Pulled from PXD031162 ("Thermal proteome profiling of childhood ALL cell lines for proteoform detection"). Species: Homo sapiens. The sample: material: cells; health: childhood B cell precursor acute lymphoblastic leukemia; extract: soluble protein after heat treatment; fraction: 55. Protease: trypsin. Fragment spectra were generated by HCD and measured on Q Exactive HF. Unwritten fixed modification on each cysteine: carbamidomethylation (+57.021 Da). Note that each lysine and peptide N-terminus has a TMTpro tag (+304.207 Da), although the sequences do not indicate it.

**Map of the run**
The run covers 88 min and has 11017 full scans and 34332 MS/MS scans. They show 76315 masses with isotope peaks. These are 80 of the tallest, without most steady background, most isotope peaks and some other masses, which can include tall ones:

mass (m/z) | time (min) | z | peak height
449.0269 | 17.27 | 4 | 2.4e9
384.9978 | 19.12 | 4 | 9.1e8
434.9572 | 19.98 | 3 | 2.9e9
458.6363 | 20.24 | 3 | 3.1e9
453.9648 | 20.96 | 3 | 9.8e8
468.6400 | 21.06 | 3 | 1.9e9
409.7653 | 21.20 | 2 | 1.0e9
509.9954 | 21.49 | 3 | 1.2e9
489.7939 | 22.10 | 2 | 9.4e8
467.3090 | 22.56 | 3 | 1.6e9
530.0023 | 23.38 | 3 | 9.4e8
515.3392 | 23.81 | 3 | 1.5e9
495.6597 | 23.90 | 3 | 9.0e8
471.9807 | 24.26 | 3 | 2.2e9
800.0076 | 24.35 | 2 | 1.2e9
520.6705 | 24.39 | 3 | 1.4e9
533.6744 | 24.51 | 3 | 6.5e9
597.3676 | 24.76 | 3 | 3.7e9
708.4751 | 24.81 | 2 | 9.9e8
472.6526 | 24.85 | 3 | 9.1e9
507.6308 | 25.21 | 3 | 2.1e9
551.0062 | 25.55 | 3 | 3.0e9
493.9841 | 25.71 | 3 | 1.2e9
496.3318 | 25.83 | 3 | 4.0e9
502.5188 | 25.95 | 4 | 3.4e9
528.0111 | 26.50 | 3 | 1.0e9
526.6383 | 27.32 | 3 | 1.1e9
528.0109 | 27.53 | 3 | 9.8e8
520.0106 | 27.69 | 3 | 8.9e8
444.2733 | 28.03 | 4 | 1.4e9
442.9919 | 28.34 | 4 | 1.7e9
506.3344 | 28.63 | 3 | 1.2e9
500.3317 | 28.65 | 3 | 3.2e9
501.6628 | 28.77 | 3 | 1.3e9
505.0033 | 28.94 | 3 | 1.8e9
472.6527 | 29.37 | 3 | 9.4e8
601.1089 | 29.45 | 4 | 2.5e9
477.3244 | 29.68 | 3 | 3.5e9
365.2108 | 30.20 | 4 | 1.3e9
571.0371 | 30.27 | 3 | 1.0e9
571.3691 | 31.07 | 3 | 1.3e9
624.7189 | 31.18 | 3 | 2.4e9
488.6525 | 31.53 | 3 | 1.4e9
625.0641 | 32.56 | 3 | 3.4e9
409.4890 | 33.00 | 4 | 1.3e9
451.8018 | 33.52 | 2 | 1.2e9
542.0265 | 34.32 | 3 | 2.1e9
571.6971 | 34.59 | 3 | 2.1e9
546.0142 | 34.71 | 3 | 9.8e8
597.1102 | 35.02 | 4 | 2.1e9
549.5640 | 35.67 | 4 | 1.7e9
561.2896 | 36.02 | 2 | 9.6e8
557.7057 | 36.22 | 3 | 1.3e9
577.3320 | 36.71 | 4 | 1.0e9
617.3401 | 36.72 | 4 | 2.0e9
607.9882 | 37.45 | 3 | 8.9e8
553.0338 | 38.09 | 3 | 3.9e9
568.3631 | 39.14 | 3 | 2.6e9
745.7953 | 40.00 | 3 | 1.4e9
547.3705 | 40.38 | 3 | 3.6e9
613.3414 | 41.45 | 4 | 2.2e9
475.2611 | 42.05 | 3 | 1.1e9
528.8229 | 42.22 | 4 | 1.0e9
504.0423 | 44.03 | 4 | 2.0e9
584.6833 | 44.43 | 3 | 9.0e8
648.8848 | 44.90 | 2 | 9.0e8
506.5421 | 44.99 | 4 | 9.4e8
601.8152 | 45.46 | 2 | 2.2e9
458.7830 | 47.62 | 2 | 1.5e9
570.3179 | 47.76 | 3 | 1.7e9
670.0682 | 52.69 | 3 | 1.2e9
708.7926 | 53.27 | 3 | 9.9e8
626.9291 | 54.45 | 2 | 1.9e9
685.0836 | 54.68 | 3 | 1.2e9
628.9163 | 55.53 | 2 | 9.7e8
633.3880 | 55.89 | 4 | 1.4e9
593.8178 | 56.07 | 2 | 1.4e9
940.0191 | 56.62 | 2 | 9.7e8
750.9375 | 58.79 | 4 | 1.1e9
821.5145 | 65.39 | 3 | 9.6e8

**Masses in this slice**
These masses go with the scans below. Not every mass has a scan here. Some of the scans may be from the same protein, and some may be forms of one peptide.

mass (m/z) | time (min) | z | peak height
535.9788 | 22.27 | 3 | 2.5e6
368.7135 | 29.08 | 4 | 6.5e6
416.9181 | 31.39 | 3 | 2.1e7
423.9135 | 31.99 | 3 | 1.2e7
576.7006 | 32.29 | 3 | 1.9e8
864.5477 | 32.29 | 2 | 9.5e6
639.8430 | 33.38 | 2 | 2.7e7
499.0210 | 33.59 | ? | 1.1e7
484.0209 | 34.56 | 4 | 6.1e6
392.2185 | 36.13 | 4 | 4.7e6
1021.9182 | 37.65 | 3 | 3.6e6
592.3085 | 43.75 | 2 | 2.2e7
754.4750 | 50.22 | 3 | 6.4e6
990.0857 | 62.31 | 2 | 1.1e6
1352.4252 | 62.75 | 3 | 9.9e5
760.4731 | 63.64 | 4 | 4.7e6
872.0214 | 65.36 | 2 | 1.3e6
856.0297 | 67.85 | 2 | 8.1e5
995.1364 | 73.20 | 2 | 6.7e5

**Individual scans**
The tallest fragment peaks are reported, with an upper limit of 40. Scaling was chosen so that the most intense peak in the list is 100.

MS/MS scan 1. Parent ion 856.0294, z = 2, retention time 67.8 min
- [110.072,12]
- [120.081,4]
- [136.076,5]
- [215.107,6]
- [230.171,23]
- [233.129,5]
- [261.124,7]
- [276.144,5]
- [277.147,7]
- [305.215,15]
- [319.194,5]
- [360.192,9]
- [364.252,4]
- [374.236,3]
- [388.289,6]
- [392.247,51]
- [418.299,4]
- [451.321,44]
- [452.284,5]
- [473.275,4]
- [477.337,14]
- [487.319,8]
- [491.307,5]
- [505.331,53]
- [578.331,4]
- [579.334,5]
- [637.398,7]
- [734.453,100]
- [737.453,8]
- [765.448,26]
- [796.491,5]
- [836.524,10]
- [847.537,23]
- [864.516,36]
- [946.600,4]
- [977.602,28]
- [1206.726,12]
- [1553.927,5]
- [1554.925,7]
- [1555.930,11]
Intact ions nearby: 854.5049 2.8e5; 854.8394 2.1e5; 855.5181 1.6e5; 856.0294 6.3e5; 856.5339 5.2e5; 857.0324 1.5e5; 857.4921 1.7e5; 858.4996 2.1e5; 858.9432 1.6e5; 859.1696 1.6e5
Match: SLPYVLPWK - secure
Peak identities: Imm-Y 136.076, internal PY-CO 233.129, internal PY 261.124, cleaved tag 305.215, internal PYV 360.192, a1 364.252, b1 392.247, y1 451.321, internal LPYV 473.275, a2 477.337, b2-H2O 487.319, b2 505.331, y2 637.398, y3 734.453, a4 737.453, b4 765.448, a5 836.524, y4 847.537, b5 864.516, y5 946.600, b6 977.602, y7 1206.726

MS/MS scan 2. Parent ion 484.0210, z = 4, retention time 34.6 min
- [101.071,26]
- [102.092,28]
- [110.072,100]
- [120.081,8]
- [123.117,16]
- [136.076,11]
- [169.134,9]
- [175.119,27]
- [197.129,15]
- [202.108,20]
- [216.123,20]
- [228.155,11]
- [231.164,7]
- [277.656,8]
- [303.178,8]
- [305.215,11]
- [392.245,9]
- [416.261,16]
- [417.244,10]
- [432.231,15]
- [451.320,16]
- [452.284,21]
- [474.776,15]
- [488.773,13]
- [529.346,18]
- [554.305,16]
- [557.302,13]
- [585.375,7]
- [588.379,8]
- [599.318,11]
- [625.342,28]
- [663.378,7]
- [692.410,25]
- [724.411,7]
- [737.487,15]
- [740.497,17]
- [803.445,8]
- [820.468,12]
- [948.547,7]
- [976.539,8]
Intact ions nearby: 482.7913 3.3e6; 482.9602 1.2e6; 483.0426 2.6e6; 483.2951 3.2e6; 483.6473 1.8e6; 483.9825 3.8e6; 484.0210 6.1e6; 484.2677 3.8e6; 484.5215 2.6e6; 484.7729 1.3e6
Match: RDAESIHQYLLQR - secure
Peak identities: Imm-Q 101.071, Imm-H 110.072, Imm-Y 136.076, y1 175.119, b1++ 231.164, y2 303.178, cleaved tag 305.215, y3 416.261, b5++ 432.231, b6++ 488.773, y4 529.346, b7++ 557.302, y5 692.410, y6-NH3 803.445, y6 820.468, a6 948.547, b6 976.539

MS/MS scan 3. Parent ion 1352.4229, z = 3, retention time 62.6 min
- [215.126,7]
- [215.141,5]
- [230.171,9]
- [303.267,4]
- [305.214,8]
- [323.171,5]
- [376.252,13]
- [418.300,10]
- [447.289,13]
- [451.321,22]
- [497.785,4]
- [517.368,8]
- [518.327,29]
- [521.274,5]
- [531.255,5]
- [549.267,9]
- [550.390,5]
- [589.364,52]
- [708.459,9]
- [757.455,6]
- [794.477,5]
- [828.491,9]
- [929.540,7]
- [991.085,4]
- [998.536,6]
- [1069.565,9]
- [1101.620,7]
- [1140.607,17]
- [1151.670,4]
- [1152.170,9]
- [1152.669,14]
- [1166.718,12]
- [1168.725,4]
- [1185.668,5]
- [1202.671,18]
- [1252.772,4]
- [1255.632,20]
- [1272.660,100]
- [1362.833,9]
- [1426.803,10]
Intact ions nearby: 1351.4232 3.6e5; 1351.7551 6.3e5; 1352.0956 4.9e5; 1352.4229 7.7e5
Match: AAAAPAATTATPPPEGAPPQPGVHN[Deamidated]LPVPTLFGTVK at M+2 - favoured or AAAAPAATTATPPPEGAPPQPGVHNLPVPTLFGTVK at M+3 - outside chance
Peak identities for the first candidate: internal TL 215.141, cleaved tag 305.214, internal PPQ 323.171, b1 376.252, b2 447.289, y1 451.321, b3 518.327, internal PPPEGA 549.267, y2 550.390, b4 589.364, y4 708.459, b6 757.455, b7 828.491, b8 929.540, y16++ 991.085, b10 1101.620, y19++ 1152.170, y19++ isotope 1152.669, y8 1166.718, b11 1202.671, y10 1362.833

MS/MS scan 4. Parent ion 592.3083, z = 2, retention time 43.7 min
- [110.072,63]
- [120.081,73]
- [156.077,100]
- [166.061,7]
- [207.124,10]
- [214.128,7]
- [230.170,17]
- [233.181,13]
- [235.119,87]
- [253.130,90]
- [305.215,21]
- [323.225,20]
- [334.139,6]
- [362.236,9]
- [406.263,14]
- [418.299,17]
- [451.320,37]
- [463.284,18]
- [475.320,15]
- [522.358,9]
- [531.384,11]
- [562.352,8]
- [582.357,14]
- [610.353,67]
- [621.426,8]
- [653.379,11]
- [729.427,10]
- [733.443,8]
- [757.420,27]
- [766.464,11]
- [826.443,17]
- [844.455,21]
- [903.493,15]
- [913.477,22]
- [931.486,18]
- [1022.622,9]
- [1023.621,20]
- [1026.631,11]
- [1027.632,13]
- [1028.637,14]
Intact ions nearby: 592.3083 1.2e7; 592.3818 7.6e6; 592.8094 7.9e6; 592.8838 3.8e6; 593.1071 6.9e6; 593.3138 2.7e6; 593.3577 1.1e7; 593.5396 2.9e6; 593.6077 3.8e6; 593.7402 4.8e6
Match: TGFFSSPH - secure
Peak identities: Imm-H 110.072, Imm-F 120.081, y1 156.077, y2-H2O 235.119, y2 253.130, cleaved tag 305.215, b1 406.263, b2 463.284, a3 582.357, b3 610.353, a4 729.427, b4 757.420, b5-H2O 826.443, b5 844.455, a6 903.493, b6-H2O 913.477, b6 931.486

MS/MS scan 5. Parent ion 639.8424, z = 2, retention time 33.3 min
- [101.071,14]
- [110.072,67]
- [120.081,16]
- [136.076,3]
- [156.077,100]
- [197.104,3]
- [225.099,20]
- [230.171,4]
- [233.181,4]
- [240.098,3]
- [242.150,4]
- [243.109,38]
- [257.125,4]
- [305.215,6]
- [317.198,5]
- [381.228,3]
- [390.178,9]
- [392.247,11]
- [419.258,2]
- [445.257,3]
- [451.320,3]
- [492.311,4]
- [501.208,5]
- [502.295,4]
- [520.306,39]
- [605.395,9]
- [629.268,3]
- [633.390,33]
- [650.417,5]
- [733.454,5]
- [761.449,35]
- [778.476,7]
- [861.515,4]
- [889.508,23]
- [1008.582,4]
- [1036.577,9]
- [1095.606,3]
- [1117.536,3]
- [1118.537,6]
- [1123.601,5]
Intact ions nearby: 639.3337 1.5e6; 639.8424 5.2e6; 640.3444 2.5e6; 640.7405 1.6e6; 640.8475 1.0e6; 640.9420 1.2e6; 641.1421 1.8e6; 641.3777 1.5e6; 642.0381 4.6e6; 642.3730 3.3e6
Match: SQLQQFSH - secure
Peak identities: Imm-Q 101.071, Imm-H 110.072, Imm-F 120.081, y1 156.077, y2-H2O 225.099, internal QL 242.150, y2 243.109, internal QQ 257.125, cleaved tag 305.215, y3 390.178, b1 392.247, a2 492.311, y4-NH3 501.208, b2-H2O 502.295, b2 520.306, a3 605.395, y5-NH3 629.268, b3 633.390, a4 733.454, b4 761.449, a5 861.515, b5 889.508, a6 1008.582, b6 1036.577, a7 1095.606, b7 1123.601

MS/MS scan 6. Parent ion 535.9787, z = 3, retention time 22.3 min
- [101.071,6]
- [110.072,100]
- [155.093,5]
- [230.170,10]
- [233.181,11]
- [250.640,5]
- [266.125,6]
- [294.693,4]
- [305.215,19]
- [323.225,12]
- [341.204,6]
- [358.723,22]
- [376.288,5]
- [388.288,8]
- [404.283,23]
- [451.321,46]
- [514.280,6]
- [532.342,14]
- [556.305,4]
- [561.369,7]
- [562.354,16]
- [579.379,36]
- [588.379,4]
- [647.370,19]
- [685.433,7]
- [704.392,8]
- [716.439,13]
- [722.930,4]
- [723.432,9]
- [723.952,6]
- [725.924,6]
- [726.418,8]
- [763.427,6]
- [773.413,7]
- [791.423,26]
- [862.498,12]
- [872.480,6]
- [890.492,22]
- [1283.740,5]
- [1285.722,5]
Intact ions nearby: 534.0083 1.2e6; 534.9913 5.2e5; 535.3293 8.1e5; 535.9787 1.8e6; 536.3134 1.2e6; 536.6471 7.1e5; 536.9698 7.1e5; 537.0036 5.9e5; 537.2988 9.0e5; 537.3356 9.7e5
Match: VQN[Deamidated]GSVHQK - secure
Peak identities: Imm-Q 101.071, Imm-H 110.072, internal HQ 266.125, cleaved tag 305.215, y3++ 358.723, a1 376.288, b1 404.283, y1 451.321, b7++ 514.280, b2 532.342, y2-H2O 561.369, y2-NH3 562.354, y2 579.379, b3 647.370, b4 704.392, y3 716.439, a5 763.427, b5-H2O 773.413, b5 791.423, a6 862.498, b6-H2O 872.480, b6 890.492

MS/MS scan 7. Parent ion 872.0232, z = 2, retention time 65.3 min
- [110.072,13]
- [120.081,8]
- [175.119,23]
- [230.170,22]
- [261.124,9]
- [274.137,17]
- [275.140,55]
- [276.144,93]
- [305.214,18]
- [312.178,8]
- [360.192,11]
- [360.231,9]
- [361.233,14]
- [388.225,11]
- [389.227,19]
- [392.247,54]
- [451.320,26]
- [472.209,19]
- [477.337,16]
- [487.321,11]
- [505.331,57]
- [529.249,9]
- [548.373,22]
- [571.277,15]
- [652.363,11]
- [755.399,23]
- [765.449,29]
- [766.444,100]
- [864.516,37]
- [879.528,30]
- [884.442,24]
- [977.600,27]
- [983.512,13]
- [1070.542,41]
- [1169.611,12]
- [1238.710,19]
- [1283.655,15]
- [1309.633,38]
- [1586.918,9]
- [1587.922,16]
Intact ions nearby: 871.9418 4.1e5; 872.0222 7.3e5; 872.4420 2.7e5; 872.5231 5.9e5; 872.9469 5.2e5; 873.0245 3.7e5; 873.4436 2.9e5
Relative to scan 1, this peptide measures about 31.99 Da heavier. Shared peaks include scan 1's b1, b2, b4, b5, b6 and y1. Shifted by that mass: that scan's y3 to 766.444, y4 to 879.528, y7 to 1238.710.
Match: SLPYVLPW[Dioxidation]K - probable
Peak identities: internal PY 261.124, cleaved tag 305.214, internal PYV 360.192, b1 392.247, y1 451.320, a2 477.337, b2-H2O 487.321, b2 505.331, y2-NH3 652.363, b4 765.449, y3 766.444, b5 864.516, y4 879.528, b6 977.600, y7 1238.710

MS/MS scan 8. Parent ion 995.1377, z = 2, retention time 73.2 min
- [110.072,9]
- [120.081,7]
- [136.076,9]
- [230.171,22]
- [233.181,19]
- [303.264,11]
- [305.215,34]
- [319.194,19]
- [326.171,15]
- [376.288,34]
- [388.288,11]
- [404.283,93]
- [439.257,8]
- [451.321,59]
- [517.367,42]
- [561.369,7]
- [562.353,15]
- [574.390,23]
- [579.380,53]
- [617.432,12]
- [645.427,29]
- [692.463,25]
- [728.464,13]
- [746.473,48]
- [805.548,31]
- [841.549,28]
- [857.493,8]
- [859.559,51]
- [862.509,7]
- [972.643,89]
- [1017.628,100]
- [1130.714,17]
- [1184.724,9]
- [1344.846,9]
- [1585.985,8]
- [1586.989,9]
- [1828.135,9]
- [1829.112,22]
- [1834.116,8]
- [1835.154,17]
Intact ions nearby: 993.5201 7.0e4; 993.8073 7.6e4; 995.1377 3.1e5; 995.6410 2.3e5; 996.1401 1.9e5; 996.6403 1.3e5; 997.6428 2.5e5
Match: VLGATLLPDLIQK - secure
Peak identities: cleaved tag 305.215, internal LPD 326.171, a1 376.288, b1 404.283, internal LLPD 439.257, y1 451.321, b2 517.367, y2-H2O 561.369, y2-NH3 562.353, b3 574.390, y2 579.380, a4 617.432, b4 645.427, y3 692.463, b5-H2O 728.464, b5 746.473, y4 805.548, b6-H2O 841.549, b6 859.559, b7 972.643, y6 1017.628, y7 1130.714, b9 1184.724, y9 1344.846, y12 1585.985, y12 isotope 1586.989

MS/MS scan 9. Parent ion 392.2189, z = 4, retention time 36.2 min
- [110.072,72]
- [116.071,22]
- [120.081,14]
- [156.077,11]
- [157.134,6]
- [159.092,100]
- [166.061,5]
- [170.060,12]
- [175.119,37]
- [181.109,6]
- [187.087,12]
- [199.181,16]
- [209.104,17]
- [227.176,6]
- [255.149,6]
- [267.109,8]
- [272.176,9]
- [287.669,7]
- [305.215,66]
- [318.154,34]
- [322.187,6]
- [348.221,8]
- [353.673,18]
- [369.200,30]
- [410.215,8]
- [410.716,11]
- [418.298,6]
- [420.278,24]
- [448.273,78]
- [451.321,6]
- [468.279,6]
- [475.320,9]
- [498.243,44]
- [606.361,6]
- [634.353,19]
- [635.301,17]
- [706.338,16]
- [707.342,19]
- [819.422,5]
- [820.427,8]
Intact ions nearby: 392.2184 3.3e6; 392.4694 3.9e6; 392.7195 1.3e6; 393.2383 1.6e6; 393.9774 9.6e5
Match: E[Methyl]WLLAHEGHR - probable
Peak identities: Imm-H 110.072, Imm-W 159.092, y1 175.119, internal AH-CO 181.109, internal LL-CO 199.181, internal AH 209.104, internal LL 227.176, internal HE 267.109, cleaved tag 305.215, y5++ 318.154, internal LAH 322.187, y6++ 353.673, y3 369.200, y7++ 410.215, a1 420.278, b1 448.273, y4 498.243, a2 606.361, b2 634.353, y5 635.301, y6 706.338, y7 819.422

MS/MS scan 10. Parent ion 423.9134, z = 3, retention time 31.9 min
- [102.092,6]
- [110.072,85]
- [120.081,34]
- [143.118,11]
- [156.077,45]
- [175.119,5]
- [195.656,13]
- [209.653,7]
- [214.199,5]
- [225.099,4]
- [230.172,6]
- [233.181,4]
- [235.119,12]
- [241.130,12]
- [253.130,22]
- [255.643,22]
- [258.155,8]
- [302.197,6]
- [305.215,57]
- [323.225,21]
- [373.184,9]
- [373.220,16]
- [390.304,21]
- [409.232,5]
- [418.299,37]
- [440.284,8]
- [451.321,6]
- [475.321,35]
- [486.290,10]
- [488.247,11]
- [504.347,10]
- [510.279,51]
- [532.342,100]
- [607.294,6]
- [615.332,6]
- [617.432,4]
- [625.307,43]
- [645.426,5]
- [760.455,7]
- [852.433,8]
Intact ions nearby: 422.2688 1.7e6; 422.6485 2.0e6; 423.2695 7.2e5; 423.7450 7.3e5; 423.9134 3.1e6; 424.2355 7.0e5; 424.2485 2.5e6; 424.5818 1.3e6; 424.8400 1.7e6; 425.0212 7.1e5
Match: no confident match

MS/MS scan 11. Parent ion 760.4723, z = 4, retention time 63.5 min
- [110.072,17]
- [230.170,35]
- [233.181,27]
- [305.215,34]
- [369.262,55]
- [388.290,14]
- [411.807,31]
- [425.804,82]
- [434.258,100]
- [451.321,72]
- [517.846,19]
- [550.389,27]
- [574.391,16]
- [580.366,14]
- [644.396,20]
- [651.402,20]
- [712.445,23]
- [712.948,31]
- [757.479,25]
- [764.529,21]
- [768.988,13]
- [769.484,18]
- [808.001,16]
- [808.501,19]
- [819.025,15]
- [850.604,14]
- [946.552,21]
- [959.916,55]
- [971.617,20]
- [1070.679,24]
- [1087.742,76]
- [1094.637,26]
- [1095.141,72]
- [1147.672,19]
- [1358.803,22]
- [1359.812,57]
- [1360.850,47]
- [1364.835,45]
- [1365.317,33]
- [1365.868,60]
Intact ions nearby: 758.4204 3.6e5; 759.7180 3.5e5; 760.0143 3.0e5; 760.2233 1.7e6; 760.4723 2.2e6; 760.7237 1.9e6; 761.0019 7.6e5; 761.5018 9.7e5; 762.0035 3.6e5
Match: KIPSLFEIVVRPTGQLAEK at M+1 - secure
Peak identities: cleaved tag 305.215, b1++ 369.262, b2++ 425.804, y1 451.321, b4++ 517.846, b5++ 574.391, y2 580.366, y3 651.402, b7++ 712.445, b7++ isotope 712.948, b8++ 768.988, b8++ isotope 769.484, y12++ 808.001, y12++ isotope 808.501, b2 850.604, y17++ 1094.637, y17++ isotope 1095.141, y8 1147.672

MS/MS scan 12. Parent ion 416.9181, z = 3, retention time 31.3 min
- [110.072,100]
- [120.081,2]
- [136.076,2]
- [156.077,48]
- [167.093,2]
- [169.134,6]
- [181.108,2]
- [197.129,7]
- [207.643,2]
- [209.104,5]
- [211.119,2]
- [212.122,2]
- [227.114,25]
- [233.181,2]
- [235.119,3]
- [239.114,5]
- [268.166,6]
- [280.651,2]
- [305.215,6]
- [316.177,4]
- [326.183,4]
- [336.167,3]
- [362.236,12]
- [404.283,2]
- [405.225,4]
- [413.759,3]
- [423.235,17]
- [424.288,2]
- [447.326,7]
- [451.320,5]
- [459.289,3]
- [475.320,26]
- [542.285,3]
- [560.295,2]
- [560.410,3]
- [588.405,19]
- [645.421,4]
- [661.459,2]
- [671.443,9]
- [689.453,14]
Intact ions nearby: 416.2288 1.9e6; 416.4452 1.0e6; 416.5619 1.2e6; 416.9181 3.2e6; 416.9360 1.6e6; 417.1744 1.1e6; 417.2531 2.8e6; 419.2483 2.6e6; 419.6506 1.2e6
Match: GLLTHPVAH - secure
Peak identities: Imm-H 110.072, y1 156.077, internal PV-CO 169.134, internal PV 197.129, y2-H2O 209.104, internal TH-CO 211.119, y4++ 212.122, y2 227.114, internal HP 235.119, internal TH 239.114, internal PVA 268.166, y5++ 280.651, cleaved tag 305.215, y3 326.183, internal THP 336.167, b1 362.236, y4-H2O 405.225, b5++ 413.759, y4 423.235, a2 447.326, b2 475.320, y5 560.295, a3 560.410, b3 588.405, a4 661.459, b4-H2O 671.443, b4 689.453

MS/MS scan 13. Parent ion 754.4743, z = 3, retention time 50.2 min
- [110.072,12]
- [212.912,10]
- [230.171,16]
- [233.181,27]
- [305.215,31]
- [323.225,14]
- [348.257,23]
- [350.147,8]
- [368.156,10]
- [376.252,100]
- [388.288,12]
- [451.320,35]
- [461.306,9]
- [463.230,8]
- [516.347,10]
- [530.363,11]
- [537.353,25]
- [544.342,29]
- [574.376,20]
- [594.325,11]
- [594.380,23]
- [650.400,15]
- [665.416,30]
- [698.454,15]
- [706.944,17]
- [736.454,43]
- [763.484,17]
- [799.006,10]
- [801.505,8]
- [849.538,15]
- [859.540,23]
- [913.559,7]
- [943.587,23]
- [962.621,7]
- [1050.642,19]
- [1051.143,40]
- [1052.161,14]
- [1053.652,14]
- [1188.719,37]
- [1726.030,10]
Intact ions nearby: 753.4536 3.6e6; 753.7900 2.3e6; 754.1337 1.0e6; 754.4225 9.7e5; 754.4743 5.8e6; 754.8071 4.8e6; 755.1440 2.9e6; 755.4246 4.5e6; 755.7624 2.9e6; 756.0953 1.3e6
Match: APAPKPELIAAE[Methyl]K - probable
Peak identities: cleaved tag 305.215, a1 348.257, b1 376.252, y1 451.320, a3 516.347, internal PK 530.363, b5++ 537.353, b3 544.342, y2 594.380, b7++ 650.400, y3 665.416, internal PAPK 698.454, b8++ 706.944, y4 736.454, b9++ 763.484, b10++ 799.006, y5 849.538, y10++ 859.540, y12++ 943.587, y6 962.621, y8 1188.719

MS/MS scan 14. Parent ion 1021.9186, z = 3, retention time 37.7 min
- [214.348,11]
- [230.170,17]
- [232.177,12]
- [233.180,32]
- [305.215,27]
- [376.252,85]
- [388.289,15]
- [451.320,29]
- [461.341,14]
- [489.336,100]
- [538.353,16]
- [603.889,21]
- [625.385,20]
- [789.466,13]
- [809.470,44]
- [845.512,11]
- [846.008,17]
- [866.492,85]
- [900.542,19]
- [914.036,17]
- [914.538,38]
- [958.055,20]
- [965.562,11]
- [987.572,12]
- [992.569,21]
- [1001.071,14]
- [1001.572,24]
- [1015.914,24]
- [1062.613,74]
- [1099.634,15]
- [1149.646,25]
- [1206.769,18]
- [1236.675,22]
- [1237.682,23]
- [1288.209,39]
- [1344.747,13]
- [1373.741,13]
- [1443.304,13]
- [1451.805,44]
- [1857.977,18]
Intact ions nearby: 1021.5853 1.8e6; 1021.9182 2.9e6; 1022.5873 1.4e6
Match: ALPTSKPEGSLHSSPVGPSSSK at M+1 - secure
Peak identities: cleaved tag 305.215, b1 376.252, y1 451.320, a2 461.341, b2 489.336, y2 538.353, b6++ 603.889, y3 625.385, y5 809.470, b11++ 845.512, b11++ isotope 846.008, y6 866.492, b12++ 914.036, b12++ isotope 914.538, y7 965.562, b14++ 1001.071, b14++ isotope 1001.572, precursor-NH3+++ 1015.914, y8 1062.613, y9 1149.646, b6 1206.769, y10 1236.675, y10 isotope 1237.682, y11 1373.741

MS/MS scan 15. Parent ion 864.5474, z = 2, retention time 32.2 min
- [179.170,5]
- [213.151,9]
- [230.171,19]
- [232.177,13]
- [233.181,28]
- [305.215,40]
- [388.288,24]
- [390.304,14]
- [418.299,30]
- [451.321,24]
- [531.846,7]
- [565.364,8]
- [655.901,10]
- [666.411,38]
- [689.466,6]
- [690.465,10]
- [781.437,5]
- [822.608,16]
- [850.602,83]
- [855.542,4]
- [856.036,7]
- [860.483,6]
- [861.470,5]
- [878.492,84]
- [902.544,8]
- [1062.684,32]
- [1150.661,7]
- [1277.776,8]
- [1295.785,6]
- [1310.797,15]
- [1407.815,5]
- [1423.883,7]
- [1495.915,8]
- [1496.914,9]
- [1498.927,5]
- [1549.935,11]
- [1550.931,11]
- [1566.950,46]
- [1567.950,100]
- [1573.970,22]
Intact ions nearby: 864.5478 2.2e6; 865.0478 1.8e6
Match: LKPDTNK - secure
Peak identities: cleaved tag 305.215, a1 390.304, b1 418.299, y1 451.321, b4++ 531.846, y2 565.364, y6++ 655.901, y3 666.411, y4 781.437, a2 822.608, b2 850.602, precursor-H2O++ 855.542, precursor-NH3++ 856.036, y5-H2O 860.483, y5-NH3 861.470, y5 878.492, b4 1062.684, b6 1277.776, y6 1310.797

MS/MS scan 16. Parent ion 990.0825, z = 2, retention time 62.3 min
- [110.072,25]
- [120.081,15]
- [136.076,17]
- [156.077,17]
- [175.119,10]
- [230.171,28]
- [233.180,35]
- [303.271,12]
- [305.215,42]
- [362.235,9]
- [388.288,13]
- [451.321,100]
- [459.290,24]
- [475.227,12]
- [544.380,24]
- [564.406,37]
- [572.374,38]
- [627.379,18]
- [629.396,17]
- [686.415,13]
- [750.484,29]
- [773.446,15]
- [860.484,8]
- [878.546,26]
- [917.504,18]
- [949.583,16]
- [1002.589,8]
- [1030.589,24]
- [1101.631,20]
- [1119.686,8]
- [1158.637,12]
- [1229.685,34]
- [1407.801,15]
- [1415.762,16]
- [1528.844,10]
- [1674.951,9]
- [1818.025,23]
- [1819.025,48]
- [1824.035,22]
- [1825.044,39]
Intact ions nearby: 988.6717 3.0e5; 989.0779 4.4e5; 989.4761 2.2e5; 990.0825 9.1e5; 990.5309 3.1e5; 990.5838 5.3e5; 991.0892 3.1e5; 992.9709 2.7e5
Match: PGLGGSSGLAGAWLK - secure
Peak identities: cleaved tag 305.215, y1 451.321, b2 459.290, a3 544.380, y2 564.406, b3 572.374, b4 629.396, b5 686.415, y3 750.484, b6 773.446, b7 860.484, y5 878.546, b8 917.504, y6 949.583, a9 1002.589, b9 1030.589, b10 1101.631, y8 1119.686, b11 1158.637, b12 1229.685, y12 1407.801, b13 1415.762, b14 1528.844

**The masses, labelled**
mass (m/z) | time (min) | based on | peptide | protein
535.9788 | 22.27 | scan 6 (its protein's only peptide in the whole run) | VQN[Deamidated]GSVHQK | YTHDF2 (rests on one peptide)
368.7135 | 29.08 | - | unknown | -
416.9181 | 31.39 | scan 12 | GLLTHPVAH | FPGS
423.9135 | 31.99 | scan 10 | unknown | -
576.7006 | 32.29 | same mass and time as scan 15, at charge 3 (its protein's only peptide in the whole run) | LKPDTNK | THAP4 (rests on one peptide)
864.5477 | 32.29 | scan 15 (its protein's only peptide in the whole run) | LKPDTNK | THAP4 (rests on one peptide)
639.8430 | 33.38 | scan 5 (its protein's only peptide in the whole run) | SQLQQFSH | ZC3H4 (rests on one peptide)
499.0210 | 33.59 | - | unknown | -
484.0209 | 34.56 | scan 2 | RDAESIHQYLLQR | NPEPPS
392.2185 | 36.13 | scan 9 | E[Methyl]WLLAHEGHR | MGMT
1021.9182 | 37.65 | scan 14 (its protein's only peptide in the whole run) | ALPTSKPEGSLHSSPVGPSSSK at M+1 | ZC3H4 (rests on one peptide)
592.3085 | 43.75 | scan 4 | TGFFSSPH | FPGS
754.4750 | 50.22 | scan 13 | APAPKPELIAAE[Methyl]K | CD2AP
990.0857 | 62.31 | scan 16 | PGLGGSSGLAGAWLK | MGMT
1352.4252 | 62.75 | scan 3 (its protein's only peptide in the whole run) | AAAAPAATTATPPPEGAPPQPGVHN[Deamidated]LPVPTLFGTVK at M+2 (uncertain) | ZC3H4 (rests on one peptide)
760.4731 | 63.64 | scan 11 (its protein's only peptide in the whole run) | KIPSLFEIVVRPTGQLAEK at M+1 | ZC3H4 (rests on one peptide)
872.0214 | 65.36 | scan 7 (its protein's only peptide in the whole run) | SLPYVLPW[Dioxidation]K | GTSF1 (rests on one peptide)
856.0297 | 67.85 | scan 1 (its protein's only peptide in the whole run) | SLPYVLPWK | GTSF1 (rests on one peptide)
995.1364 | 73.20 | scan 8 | VLGATLLPDLIQK | NPEPPS

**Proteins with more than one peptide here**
- Scans 2 and 8: 2 peptides of Puromycin-sensitive aminopeptidase (NPEPPS, P55786). These scans cover residues 782-794 and 900-912 of its 919 residues.
- Scans 3, 5, 11 and 14: 4 peptides of Zinc finger CCCH domain-containing protein 4 (ZC3H4, Q9UPT8). These scans cover residues 579-597, 895-916, 954-961 and 1225-1260 of its 1303 residues.
- Scans 4 and 12: 2 peptides of Folylpolyglutamate synthase, mitochondrial (FPGS, Q05932). These scans cover residues 125-132 and 543-551 of its 587 residues.
- Scans 9 and 16: 2 peptides of Methylated-DNA--protein-cysteine methyltransferase (MGMT, P16455). These scans cover residues 166-175 and 179-193 of its 207 residues.